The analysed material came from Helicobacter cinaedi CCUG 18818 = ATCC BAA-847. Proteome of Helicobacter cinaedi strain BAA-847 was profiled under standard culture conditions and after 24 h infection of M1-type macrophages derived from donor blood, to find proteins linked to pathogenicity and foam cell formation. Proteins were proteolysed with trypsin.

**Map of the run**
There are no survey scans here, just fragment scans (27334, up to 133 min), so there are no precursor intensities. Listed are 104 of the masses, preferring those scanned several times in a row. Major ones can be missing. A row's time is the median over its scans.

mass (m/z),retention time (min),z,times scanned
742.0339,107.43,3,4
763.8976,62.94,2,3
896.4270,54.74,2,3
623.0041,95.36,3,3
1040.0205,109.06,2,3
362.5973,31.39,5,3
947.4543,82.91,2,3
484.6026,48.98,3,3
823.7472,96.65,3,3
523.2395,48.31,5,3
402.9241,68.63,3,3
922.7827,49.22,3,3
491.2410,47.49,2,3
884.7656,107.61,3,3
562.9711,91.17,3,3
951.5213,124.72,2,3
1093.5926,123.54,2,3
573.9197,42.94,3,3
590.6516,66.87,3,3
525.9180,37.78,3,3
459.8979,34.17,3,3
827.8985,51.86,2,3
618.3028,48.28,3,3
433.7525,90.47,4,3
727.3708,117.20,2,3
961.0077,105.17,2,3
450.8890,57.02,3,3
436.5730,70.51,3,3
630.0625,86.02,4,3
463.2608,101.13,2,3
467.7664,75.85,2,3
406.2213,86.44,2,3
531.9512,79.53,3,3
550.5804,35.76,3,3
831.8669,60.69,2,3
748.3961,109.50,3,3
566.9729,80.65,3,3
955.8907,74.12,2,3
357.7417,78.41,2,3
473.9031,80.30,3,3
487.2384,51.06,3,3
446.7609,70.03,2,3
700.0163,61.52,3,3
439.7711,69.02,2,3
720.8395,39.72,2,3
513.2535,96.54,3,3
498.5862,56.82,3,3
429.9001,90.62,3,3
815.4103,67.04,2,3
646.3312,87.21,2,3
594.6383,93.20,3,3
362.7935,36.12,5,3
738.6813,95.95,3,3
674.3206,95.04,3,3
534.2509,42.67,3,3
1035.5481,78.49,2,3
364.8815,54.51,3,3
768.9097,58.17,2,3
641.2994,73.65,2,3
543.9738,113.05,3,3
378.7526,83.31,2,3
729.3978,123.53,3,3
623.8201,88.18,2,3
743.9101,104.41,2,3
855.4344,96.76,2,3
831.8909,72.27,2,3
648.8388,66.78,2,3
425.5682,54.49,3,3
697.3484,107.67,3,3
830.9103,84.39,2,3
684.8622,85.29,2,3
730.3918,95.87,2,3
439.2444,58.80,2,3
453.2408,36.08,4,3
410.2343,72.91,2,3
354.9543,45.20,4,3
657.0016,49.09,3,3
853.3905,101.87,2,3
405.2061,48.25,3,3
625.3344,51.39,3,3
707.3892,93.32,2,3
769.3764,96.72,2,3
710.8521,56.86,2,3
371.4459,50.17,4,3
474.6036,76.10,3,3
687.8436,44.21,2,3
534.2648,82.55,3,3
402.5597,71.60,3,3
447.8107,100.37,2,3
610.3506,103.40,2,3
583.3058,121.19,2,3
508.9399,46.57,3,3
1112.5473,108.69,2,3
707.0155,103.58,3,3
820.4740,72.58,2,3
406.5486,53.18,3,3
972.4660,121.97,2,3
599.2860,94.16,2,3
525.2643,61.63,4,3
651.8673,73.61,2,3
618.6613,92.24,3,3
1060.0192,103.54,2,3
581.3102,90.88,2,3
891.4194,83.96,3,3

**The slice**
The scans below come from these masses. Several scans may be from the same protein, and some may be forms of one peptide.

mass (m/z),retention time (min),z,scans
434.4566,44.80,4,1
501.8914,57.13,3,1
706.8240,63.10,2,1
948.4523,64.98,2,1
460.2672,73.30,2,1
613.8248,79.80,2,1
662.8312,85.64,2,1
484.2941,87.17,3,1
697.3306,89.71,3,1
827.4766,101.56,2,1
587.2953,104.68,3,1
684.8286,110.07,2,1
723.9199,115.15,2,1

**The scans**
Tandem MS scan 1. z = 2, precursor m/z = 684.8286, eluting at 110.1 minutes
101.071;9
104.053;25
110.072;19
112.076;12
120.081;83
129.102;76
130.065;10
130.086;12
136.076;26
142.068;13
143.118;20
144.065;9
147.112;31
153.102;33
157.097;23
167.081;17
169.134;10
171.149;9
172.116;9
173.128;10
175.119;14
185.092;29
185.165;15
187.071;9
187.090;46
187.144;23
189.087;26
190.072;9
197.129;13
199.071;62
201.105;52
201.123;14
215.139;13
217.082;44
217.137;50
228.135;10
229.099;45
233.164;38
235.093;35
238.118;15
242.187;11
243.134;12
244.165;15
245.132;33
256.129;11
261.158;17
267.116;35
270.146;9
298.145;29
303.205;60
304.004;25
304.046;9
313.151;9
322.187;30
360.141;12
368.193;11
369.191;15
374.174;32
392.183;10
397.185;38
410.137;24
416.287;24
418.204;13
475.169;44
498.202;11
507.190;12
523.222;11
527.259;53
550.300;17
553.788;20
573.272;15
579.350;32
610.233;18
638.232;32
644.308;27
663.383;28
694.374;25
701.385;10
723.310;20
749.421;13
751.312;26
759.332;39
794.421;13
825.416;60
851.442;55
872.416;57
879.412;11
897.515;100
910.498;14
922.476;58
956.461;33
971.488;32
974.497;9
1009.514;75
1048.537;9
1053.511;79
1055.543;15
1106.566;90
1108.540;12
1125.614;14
Best candidate: MMPSAGMLVEFR
Match probability: 0.99
Alternatives: none
From: Uncharacterized protein (HCBAA847_1351, A0AAI8MNN9)
What each peak is:
104.05	immonium M
120.08	immonium F
175.12	y1
235.09	a2
238.12	internal PSA-H2O
256.13	internal PSA
313.15	internal PSAG
322.19	y2
360.14	b3
550.30	y4
553.79	y10^2+
663.38	y5
794.42	y6
851.44	y7
922.48	y8
1009.51	y9
1106.57	y10

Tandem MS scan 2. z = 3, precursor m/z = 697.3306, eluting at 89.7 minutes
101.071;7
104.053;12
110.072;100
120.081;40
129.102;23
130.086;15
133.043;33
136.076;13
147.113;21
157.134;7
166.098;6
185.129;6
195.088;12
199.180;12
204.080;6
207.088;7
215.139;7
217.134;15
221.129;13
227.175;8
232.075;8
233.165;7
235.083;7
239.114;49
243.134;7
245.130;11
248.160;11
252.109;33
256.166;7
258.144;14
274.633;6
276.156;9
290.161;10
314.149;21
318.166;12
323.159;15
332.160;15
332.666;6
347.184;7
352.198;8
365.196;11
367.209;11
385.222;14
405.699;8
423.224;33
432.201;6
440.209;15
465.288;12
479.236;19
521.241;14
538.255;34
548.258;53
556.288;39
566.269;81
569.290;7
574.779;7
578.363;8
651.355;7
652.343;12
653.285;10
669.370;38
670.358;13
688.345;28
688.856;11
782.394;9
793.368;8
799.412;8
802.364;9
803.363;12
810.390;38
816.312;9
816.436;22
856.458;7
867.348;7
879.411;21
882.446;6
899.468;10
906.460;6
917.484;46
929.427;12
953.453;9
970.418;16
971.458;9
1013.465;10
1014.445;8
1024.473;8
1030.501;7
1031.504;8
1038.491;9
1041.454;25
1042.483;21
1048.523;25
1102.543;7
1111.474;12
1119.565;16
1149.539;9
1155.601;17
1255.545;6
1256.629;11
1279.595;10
Best candidate: HNINSPFC(cam)AMTFLGNHTK selected as M+1
Match probability: 0.99
Alternatives: none
From: Uncharacterized protein (HCBAA847_1351, A0AAI8MNN9)
What each peak is:
104.05	immonium M
110.07	immonium H
120.08	immonium F
129.10	y1-H2O
130.09	y1-NH3
133.04	immonium C(cam)
147.11	y1
204.08	internal C(cam)A-CO
217.13	internal PF-CO
232.08	internal C(cam)A
235.08	b2-NH3
239.11	internal HT
245.13	internal PF
248.16	y2
252.11	b2
274.63	b5-H2O^2+
323.16	b6-H2O^2+
332.16	b6^2+
347.18	b3-H2O
365.20	b3
367.21	y3-H2O
385.22	y3
405.70	b7^2+
479.24	b4
521.24	b9^2+
548.26	b5-H2O
556.29	y5
566.27	b5
651.36	y6-H2O
652.34	y6-NH3
669.37	y6
782.39	a7
793.37	b7-NH3
799.41	y7-NH3
810.39	b7
816.44	y7
899.47	y8-H2O
917.48	y8
970.42	b8
1013.47	a9
1030.50	y9-H2O
1031.50	y9-NH3
1041.45	b9
1048.52	y9
1102.54	y10-NH3
1119.57	y10
1255.55	b11-H2O
1279.60	y11

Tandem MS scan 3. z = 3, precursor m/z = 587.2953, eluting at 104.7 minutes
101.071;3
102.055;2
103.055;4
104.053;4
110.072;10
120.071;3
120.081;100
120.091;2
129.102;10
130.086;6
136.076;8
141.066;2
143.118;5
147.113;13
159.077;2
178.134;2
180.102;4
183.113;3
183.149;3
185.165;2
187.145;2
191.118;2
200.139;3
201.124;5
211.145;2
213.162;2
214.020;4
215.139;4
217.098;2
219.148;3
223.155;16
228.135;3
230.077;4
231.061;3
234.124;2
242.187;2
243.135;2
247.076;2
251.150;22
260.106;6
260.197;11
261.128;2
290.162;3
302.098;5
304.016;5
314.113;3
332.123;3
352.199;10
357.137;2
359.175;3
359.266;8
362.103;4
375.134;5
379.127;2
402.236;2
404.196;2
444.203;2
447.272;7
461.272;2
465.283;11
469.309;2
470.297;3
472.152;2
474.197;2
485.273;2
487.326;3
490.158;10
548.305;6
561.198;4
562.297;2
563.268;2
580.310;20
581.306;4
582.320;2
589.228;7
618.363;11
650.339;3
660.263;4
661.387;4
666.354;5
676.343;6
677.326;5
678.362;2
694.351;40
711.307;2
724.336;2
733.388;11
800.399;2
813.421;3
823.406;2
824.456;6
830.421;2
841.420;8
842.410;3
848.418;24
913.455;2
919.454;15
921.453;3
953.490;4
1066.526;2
Best candidate: HITIDNFADDMQVLK
Match probability: 0.99
Alternatives: none
From: Uncharacterized protein (HCBAA847_1351, A0AAI8MNN9)
What each peak is:
101.07	immonium Q
104.05	immonium M
110.07	immonium H
120.08	immonium F
129.10	y1-H2O
130.09	y1-NH3
147.11	y1
185.17	internal VL-CO
187.15	internal IT-CO
200.14	internal QV-CO
213.16	internal VL
215.14	internal IT
223.16	a2
228.14	internal QV
230.08	internal DN
231.06	internal DD
242.19	y2-H2O
247.08	internal DM
251.15	b2
260.11	internal MQ
260.20	y2
302.10	internal ADD
352.20	b3
359.18	internal MQV
359.27	y3
362.10	internal DDM
375.13	internal DMQ
447.27	b4-H2O
465.28	b4
470.30	y4-NH3
487.33	y4
490.16	internal DDMQ
562.30	b5-H2O
580.31	b5
618.36	y5
666.35	a6
676.34	b6-H2O
677.33	b6-NH3
694.35	b6
733.39	y6
813.42	a7
823.41	b7-H2O
841.42	b7
848.42	y7
919.45	y8
1066.53	y9

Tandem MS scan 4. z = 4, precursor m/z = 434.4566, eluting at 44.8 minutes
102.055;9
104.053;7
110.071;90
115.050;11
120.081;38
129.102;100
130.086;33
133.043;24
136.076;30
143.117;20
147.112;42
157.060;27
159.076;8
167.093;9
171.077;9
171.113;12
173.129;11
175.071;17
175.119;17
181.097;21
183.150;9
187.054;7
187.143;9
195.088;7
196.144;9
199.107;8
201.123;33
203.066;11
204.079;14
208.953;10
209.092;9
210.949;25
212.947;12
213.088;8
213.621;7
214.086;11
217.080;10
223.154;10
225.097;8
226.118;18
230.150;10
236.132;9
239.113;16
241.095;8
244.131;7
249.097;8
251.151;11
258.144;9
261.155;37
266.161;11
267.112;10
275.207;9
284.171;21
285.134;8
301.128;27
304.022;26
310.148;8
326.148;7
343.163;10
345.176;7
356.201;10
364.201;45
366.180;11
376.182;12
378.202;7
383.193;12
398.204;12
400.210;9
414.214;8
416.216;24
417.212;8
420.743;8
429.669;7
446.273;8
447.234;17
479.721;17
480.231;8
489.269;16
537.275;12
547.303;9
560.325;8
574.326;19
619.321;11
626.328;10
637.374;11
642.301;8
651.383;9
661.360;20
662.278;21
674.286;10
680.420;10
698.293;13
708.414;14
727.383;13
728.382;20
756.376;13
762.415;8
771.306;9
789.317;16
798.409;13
Best candidate: TKDAMDIC(cam)ATHIDNK selected as M+2
Match probability: 0.99
Alternatives: none
From: Uncharacterized protein (HCBAA847_1351, A0AAI8MNN9)
What each peak is:
104.05	immonium M
110.07	immonium H
129.10	y1-H2O
130.09	y1-NH3
133.04	immonium C(cam)
147.11	y1
230.15	b2
236.13	y4-H2O^2+
244.13	y2-NH3
261.16	y2
343.16	internal IDN
345.18	b3
366.18	internal HID
376.18	y3
398.20	b4-H2O
416.22	b4
479.72	y8^2+
489.27	y4
626.33	y5
662.28	b6
727.38	y6
728.38	y6 13C
798.41	y7

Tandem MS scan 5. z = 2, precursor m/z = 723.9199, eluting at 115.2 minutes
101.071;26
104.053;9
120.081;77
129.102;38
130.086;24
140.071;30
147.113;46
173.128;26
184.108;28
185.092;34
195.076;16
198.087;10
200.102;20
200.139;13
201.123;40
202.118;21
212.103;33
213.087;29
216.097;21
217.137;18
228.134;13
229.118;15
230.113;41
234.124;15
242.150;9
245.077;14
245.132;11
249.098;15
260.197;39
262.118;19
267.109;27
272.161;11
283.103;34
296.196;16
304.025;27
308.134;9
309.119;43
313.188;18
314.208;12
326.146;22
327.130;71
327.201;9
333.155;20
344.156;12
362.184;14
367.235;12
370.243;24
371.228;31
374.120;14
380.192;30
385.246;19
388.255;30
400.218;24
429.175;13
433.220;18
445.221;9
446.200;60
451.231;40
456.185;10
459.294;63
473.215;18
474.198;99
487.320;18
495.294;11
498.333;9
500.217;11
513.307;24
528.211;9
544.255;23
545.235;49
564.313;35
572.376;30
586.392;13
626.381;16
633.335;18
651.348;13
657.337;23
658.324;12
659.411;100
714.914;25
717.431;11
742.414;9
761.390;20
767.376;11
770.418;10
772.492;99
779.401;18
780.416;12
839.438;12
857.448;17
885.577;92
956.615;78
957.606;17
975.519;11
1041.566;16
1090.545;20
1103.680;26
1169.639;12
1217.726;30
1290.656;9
Best candidate: QTNFALLSLAQIK
Match probability: 0.99
Alternatives: none
From: Uncharacterized protein (HCBAA847_1351, A0AAI8MNN9)
What each peak is:
101.07	a1
120.08	immonium F
129.10	y1-H2O
130.09	y1-NH3
147.11	y1
173.13	internal LS-CO
198.09	internal TN-H2O
200.10	internal AQ
201.12	internal LS
202.12	a2
212.10	b2-H2O
213.09	b2-NH3
216.10	internal TN
230.11	b2
234.12	internal NF-CO
242.15	internal QI
260.20	y2
262.12	internal NF
272.16	internal SLA
296.20	internal LLS-H2O
313.19	internal LAQ
314.21	internal LLS
326.15	b3-H2O
327.13	b3-NH3
333.16	internal NFA
344.16	b3
370.24	y3-H2O
371.23	y3-NH3
385.25	internal ALLS
388.26	y3
400.22	internal SLAQ
459.29	y4
473.22	b4-H2O
474.20	b4-NH3
544.26	b5-H2O
545.24	b5-NH3
572.38	y5
657.34	b6-H2O
658.32	b6-NH3
659.41	y6
714.91	parent-H2O^2+
770.42	b7-H2O
772.49	y7
857.45	b8-H2O
885.58	y8
956.62	y9
1041.57	b10-H2O
1103.68	y10
1169.64	b11-H2O
1217.73	y11
Looks chimeric with: EHLAISQVSLDEEMVNLIK/3 at m/z 723.38, with b2 267.11, b3 380.19, b4 451.23, y4 487.32, b5 564.31, y5 586.39, b6 651.35, y6 717.43, b7 779.40, y8 975.52, y9 1090.55, y11 1290.66

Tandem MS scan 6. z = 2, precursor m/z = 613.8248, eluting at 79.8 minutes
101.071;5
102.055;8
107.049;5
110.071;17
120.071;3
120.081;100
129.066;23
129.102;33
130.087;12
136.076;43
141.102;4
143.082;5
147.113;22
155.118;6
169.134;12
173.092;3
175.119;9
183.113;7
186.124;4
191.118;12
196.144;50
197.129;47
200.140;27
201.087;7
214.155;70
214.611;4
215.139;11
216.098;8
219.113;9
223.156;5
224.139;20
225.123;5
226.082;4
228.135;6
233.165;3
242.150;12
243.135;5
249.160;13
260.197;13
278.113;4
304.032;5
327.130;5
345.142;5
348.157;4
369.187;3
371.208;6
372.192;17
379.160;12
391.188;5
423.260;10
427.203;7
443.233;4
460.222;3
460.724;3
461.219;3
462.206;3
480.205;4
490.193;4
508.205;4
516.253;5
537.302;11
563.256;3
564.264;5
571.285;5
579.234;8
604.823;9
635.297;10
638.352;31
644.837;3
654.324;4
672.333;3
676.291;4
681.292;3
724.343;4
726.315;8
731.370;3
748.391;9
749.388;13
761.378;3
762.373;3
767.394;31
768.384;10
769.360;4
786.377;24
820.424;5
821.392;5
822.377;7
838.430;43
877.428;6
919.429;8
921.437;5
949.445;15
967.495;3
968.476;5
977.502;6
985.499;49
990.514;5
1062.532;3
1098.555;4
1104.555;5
Best candidate: QIFAETNYLK
Match probability: 0.99
Alternatives: none
From: Uncharacterized protein (HCBAA847_1351, A0AAI8MNN9)
What each peak is:
101.07	a1
102.06	immonium E
120.08	immonium F
129.10	y1-H2O
130.09	y1-NH3
136.08	immonium Y
147.11	y1
173.09	internal AE-CO
191.12	internal FA-CO
201.09	internal AE
214.16	a2
216.10	internal TN
219.11	internal FA
224.14	b2-H2O
225.12	b2-NH3
242.15	b2
260.20	y2
278.11	internal NY
327.13	internal ETN-H2O
345.14	internal ETN
348.16	internal FAE
371.21	b3-H2O
372.19	b3-NH3
379.16	internal TNY
423.26	y3
443.23	b4-NH3
508.21	internal ETNY
537.30	y4
571.29	b5-H2O
604.82	parent-H2O^2+
638.35	y5
672.33	b6-H2O
749.39	y6-H2O
767.39	y6
786.38	b7-H2O
820.42	y7-H2O
838.43	y7
949.45	b8-H2O
967.50	y8-H2O
968.48	y8-NH3
985.50	y8
1062.53	b9-H2O

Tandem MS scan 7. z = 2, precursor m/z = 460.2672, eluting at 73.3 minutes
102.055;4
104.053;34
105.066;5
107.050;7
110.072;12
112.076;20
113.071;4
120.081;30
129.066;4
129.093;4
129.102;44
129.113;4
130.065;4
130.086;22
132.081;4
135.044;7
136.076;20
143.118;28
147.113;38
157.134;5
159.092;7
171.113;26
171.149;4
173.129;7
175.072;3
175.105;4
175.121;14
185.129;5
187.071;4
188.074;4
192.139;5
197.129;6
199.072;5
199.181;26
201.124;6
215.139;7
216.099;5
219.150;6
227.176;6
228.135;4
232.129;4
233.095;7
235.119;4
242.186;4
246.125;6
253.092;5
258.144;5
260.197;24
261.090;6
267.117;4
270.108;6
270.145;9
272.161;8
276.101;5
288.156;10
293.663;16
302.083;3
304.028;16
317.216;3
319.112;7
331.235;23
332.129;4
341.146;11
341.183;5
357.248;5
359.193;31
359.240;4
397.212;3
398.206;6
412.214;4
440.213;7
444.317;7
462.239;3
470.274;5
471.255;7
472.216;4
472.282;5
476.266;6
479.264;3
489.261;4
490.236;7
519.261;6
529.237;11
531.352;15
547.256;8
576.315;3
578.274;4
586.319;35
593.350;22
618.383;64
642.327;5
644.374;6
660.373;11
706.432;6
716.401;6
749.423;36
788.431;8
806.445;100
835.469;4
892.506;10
Best candidate: LGMSSLAIK
Match probability: 0.99
Alternatives: none
From: Uncharacterized protein (HCBAA847_1351, A0AAI8MNN9)
What each peak is:
104.05	immonium M
129.10	y1-H2O
130.09	y1-NH3
143.12	a2
147.11	y1
171.11	b2
242.19	y2-H2O
260.20	y2
270.15	internal SSL-H2O
272.16	internal SLA
276.10	internal GMS
288.16	internal SSL
331.24	y3
359.19	internal SSLA
444.32	y4
531.35	y5
618.38	y6
642.33	b7-H2O
749.42	y7
788.43	y8-H2O
806.45	y8

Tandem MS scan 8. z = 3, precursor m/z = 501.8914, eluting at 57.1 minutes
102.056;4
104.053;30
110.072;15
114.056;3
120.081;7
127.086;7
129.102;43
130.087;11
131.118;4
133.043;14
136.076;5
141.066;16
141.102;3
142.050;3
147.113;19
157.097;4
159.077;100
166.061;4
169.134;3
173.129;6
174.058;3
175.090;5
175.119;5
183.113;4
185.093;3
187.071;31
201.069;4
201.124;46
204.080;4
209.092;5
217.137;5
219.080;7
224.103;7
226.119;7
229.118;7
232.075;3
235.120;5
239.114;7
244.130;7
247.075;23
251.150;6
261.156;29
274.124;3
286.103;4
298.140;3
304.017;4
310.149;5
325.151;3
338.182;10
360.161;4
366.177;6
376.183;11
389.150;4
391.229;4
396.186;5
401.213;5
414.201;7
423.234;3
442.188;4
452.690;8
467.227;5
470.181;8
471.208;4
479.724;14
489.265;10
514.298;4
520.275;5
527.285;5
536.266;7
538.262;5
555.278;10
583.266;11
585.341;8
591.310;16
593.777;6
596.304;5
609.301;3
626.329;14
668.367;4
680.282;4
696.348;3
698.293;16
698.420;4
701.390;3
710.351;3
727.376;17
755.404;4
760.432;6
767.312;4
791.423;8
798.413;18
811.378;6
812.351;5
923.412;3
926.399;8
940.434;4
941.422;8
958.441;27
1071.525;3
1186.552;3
Best candidate: DAMDIC(cam)ATHIDNK
Match probability: 0.99
Alternatives: none
From: Uncharacterized protein (HCBAA847_1351, A0AAI8MNN9)
What each peak is:
104.05	immonium M
110.07	immonium H
129.10	y1-H2O
130.09	y1-NH3
133.04	immonium C(cam)
147.11	y1
159.08	a2
187.07	b2
201.12	internal DI-CO
204.08	internal C(cam)A-CO
219.08	internal MD-CO
229.12	internal DI
232.08	internal C(cam)A
239.11	internal TH
244.13	y2-NH3
247.08	internal MD
251.15	internal HI
261.16	y2
274.12	internal IC(cam)
310.15	internal ATH
360.16	internal MDI
366.18	internal HID
376.18	y3
389.15	internal DIC(cam)
396.19	y10^3+
423.23	internal ATHI
467.23	internal THID
470.18	internal C(cam)ATH
471.21	y8-NH3^2+
479.72	y8^2+
489.27	y4
536.27	y9^2+
593.78	y10^2+
609.30	y5-NH3
626.33	y5
710.35	y6-NH3
727.38	y6
798.41	y7
940.43	y8-H2O
941.42	y8-NH3
958.44	y8
1071.53	y9
1186.55	y10

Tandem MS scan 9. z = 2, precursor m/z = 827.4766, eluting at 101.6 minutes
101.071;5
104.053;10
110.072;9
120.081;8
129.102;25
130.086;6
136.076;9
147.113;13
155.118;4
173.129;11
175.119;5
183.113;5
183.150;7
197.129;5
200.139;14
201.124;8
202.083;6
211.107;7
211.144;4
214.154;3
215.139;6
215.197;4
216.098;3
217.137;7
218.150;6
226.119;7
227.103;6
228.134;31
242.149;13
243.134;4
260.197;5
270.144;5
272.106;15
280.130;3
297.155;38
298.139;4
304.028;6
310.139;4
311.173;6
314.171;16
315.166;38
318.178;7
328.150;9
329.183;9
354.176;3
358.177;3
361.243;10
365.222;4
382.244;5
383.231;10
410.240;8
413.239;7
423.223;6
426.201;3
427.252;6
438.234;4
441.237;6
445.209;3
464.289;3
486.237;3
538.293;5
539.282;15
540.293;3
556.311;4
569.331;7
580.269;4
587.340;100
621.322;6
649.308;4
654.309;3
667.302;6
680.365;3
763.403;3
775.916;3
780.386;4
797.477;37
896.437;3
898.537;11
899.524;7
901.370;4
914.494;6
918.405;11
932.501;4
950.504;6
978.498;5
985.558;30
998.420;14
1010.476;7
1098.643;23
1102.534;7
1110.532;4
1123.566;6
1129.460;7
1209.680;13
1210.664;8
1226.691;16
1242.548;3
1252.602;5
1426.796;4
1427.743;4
Best candidate: LNSIQLSTPIPETIK
Match probability: 0.99
Alternatives: none
From: Uncharacterized protein (HCBAA847_1351, A0AAI8MNN9)
What each peak is:
101.07	immonium Q
129.10	y1-H2O
130.09	y1-NH3
147.11	y1
173.13	internal SI-CO
183.11	internal SI-H2O
183.15	internal PI-CO
197.13	internal TI-H2O
200.14	a2
201.12	internal SI
202.08	internal NS
211.11	b2-NH3
211.14	internal PI
214.15	internal IQ-CO
215.14	internal TI
227.10	internal PE
228.13	b2
242.15	internal IQ
260.20	y2
297.16	b3-H2O
298.14	b3-NH3
310.14	internal PET-H2O
311.17	internal SIQ-H2O
315.17	b3
328.15	internal PET
329.18	internal SIQ
361.24	y3
410.24	b4-H2O
441.24	internal IPET
538.29	b5-H2O
539.28	b5-NH3
556.31	b5
569.33	y5-H2O
587.34	y5
797.48	y7
985.56	y9
1098.64	y10
1209.68	y11-NH3
1226.69	y11

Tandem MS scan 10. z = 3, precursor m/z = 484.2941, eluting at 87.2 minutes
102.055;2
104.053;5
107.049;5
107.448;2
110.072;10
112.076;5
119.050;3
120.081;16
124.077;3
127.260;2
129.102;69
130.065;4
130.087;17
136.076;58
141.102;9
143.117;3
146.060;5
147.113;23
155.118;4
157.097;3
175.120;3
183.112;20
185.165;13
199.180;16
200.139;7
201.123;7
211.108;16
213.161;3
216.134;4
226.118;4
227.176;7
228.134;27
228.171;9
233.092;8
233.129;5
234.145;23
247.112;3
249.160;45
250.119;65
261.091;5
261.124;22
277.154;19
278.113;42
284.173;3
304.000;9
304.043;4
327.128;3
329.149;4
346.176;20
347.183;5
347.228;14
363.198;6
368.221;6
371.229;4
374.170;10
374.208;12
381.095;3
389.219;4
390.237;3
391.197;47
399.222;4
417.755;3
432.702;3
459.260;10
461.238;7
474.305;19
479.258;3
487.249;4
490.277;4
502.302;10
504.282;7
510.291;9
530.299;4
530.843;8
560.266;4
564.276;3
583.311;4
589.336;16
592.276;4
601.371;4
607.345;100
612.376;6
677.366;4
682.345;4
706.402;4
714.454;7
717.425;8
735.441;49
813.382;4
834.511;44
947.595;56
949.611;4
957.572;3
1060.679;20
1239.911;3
Best candidate: INYIIVKPYLSK
Match probability: 0.99
Alternatives: none
From: Uncharacterized protein (HCBAA847_1351, A0AAI8MNN9)
What each peak is:
129.10	y1-H2O
130.09	y1-NH3
136.08	immonium Y
147.11	y1
183.11	internal LS-H2O
185.17	internal IV-CO
199.18	internal II-CO
200.14	a2
201.12	internal LS
211.11	b2-NH3
213.16	internal IV
216.13	y2-H2O
227.18	internal II
228.13	b2
228.17	internal VK
233.13	internal PY-CO
234.15	y2
249.16	internal YI-CO
250.12	internal NY-CO
261.12	internal PY
277.15	internal YI
278.11	internal NY
347.23	y3
363.20	a3
368.22	y6^2+
374.17	b3-NH3
374.21	internal PYL
389.22	internal KPY
390.24	internal YII
391.20	b3
417.76	y7^2+
461.24	internal PYLS
474.31	y8^2+
487.25	b4-NH3
502.30	internal KPYL
504.28	b4
510.29	y4
530.84	y9^2+
589.34	y5-H2O
607.35	y5
612.38	y10^2+
717.43	y6-H2O
735.44	y6
834.51	y7
947.60	y8
1060.68	y9

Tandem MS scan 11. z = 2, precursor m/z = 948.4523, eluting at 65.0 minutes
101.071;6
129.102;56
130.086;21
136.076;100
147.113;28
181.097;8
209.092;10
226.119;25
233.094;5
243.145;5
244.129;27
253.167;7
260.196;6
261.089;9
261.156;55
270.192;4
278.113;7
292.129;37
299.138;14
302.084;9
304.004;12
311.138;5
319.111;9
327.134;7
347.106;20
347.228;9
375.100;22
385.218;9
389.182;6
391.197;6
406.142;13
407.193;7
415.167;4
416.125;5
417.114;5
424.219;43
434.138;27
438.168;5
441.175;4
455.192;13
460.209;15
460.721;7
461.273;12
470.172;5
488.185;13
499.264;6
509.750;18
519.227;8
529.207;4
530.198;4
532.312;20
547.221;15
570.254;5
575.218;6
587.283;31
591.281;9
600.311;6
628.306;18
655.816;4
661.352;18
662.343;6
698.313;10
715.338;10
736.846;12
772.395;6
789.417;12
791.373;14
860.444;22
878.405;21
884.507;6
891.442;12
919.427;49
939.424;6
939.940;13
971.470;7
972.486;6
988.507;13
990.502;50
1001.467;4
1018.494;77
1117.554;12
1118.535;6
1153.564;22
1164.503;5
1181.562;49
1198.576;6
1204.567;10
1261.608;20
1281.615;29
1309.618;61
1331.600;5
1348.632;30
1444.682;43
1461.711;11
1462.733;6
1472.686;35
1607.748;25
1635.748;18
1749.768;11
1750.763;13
Best candidate: LRDNEYQVYQYYNK
Match probability: 0.99
Alternatives: none
From: Uncharacterized protein (HCBAA847_1351, A0AAI8MNN9)
What each peak is:
101.07	immonium Q
129.10	y1-H2O
130.09	y1-NH3
136.08	immonium Y
147.11	y1
243.15	y2-H2O
244.13	y2-NH3
253.17	b2-NH3
261.16	y2
270.19	b2
278.11	internal YN
292.13	internal YQ
299.14	internal YY-CO
327.13	internal YY
385.22	b3
391.20	internal YQV
407.19	y3-NH3
424.22	y3
441.18	internal YYN
455.19	internal YQY
499.26	b4
509.75	b8^2+
570.25	y4-NH3
587.28	y4
591.28	b9^2+
600.31	a5
628.31	b5
698.31	y5-NH3
715.34	y5
736.85	b11^2+
791.37	b6
878.41	y6
919.43	b7
939.94	parent-NH3^2+
990.50	a8
1001.47	b8-NH3
1018.49	b8
1153.56	a9
1181.56	b9
1281.62	a10
1309.62	b10
1444.68	a11
1472.69	b11
1607.75	a12
1635.75	b12
1749.77	b13
1750.76	b13 13C

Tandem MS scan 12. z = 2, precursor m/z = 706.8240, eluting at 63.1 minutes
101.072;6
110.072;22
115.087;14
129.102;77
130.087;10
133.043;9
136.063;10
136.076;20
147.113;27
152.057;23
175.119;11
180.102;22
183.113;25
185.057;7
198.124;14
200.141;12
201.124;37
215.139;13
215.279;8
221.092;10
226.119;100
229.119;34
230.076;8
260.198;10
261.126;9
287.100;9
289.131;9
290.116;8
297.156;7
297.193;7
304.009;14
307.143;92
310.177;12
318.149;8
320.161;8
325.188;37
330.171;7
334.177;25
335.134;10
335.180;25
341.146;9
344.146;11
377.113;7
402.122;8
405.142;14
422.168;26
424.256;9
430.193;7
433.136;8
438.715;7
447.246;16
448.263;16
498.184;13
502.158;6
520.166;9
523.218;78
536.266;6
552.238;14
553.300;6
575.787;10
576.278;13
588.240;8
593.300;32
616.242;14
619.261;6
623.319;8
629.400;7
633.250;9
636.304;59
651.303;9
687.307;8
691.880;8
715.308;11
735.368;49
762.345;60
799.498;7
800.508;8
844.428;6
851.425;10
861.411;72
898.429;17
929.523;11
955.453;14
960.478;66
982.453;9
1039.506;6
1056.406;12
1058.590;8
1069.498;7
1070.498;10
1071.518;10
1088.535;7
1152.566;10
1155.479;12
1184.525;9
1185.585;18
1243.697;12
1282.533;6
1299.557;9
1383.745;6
Best candidate: LDDNGYVITDC(cam)K
Match probability: 0.99
Alternatives: none
From: Uncharacterized protein (HCBAA847_1351, A0AAI8MNN9)
What each peak is:
129.10	y1-H2O
130.09	y1-NH3
133.04	immonium C(cam)
136.08	immonium Y
147.11	y1
201.12	a2
229.12	b2
287.10	internal DNG
289.13	y2-H2O
290.12	y2-NH3
307.14	y2
320.16	internal GYV
335.13	internal NGY
344.15	b3
377.11	internal TDC(cam)
402.12	internal DDNG
405.14	y3-NH3
422.17	y3
498.18	b5-NH3
523.22	y4
636.30	y5
735.37	y6
898.43	y7
955.45	y8
1069.50	y9
1184.53	y10
1282.53	y11-NH3
1299.56	y11

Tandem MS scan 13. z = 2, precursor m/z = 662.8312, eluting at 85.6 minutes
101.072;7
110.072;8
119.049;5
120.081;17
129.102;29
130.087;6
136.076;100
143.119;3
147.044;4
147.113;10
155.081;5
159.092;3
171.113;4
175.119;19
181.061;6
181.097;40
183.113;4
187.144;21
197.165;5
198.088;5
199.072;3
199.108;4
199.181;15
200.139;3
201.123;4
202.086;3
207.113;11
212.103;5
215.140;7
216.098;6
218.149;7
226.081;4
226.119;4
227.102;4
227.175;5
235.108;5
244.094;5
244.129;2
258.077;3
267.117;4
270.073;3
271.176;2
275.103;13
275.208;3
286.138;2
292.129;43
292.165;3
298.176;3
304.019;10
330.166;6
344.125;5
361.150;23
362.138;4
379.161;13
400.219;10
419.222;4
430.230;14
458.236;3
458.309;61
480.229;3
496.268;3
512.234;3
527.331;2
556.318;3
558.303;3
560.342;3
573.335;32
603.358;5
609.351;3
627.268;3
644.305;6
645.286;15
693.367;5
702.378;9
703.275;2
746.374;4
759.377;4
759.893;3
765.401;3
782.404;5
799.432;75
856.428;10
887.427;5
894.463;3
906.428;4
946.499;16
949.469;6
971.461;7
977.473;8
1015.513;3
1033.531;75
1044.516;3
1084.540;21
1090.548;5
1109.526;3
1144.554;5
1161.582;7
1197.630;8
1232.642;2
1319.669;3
Best candidate: YQSFPEN(deam)GLIR
Match probability: 0.99
Alternatives: none
From: Uncharacterized protein (HCBAA847_1351, A0AAI8MNN9)
What each peak is:
101.07	immonium Q
120.08	immonium F
136.08	immonium Y
143.12	internal GL-CO
171.11	internal GL
175.12	y1
198.09	internal QS-H2O
199.11	internal PE-CO
199.18	internal LI-CO
207.11	internal SF-CO
216.10	internal QS
227.10	internal PE
227.18	internal LI
235.11	internal SF
271.18	y2-NH3
275.10	b2-NH3
286.14	internal N(deam)GL
292.13	b2
361.15	b3-H2O
362.14	b3-NH3
379.16	b3
400.22	y7^2+
458.31	y4
512.23	internal PEN(deam)GL
573.34	y5
702.38	y6
782.40	y7-NH3
799.43	y7
946.50	y8
1015.51	y9-H2O
1033.53	y9
1144.55	y10-NH3
1161.58	y10

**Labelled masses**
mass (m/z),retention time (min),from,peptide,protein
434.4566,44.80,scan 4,TKDAMDIC(cam)ATHIDNK selected as M+2,Uncharacterized protein (A0AAI8MNN9)
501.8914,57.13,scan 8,DAMDIC(cam)ATHIDNK,Uncharacterized protein (A0AAI8MNN9)
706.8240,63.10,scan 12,LDDNGYVITDC(cam)K,Uncharacterized protein (A0AAI8MNN9)
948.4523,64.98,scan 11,LRDNEYQVYQYYNK,Uncharacterized protein (A0AAI8MNN9)
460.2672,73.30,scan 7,LGMSSLAIK,Uncharacterized protein (A0AAI8MNN9)
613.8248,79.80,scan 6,QIFAETNYLK,Uncharacterized protein (A0AAI8MNN9)
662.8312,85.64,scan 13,YQSFPEN(deam)GLIR,Uncharacterized protein (A0AAI8MNN9)
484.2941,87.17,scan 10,INYIIVKPYLSK,Uncharacterized protein (A0AAI8MNN9)
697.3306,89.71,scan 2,HNINSPFC(cam)AMTFLGNHTK selected as M+1,Uncharacterized protein (A0AAI8MNN9)
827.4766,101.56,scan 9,LNSIQLSTPIPETIK,Uncharacterized protein (A0AAI8MNN9)
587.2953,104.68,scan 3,HITIDNFADDMQVLK,Uncharacterized protein (A0AAI8MNN9)
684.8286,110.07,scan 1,MMPSAGMLVEFR,Uncharacterized protein (A0AAI8MNN9)
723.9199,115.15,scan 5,QTNFALLSLAQIK,Uncharacterized protein (A0AAI8MNN9)

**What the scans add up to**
- Scans 1, 2, 3, 4, 5, 6, 7, 8, 9, 10, 11, 12 and 13: 13 peptides of Uncharacterized protein (HCBAA847_1351, A0AAI8MNN9). These scans cover residues 37-60, 64-74, 101-125, 152-163, 174-188, 323-337, 341-349, 355-372, 379-392 and 474-486 of its 490 residues.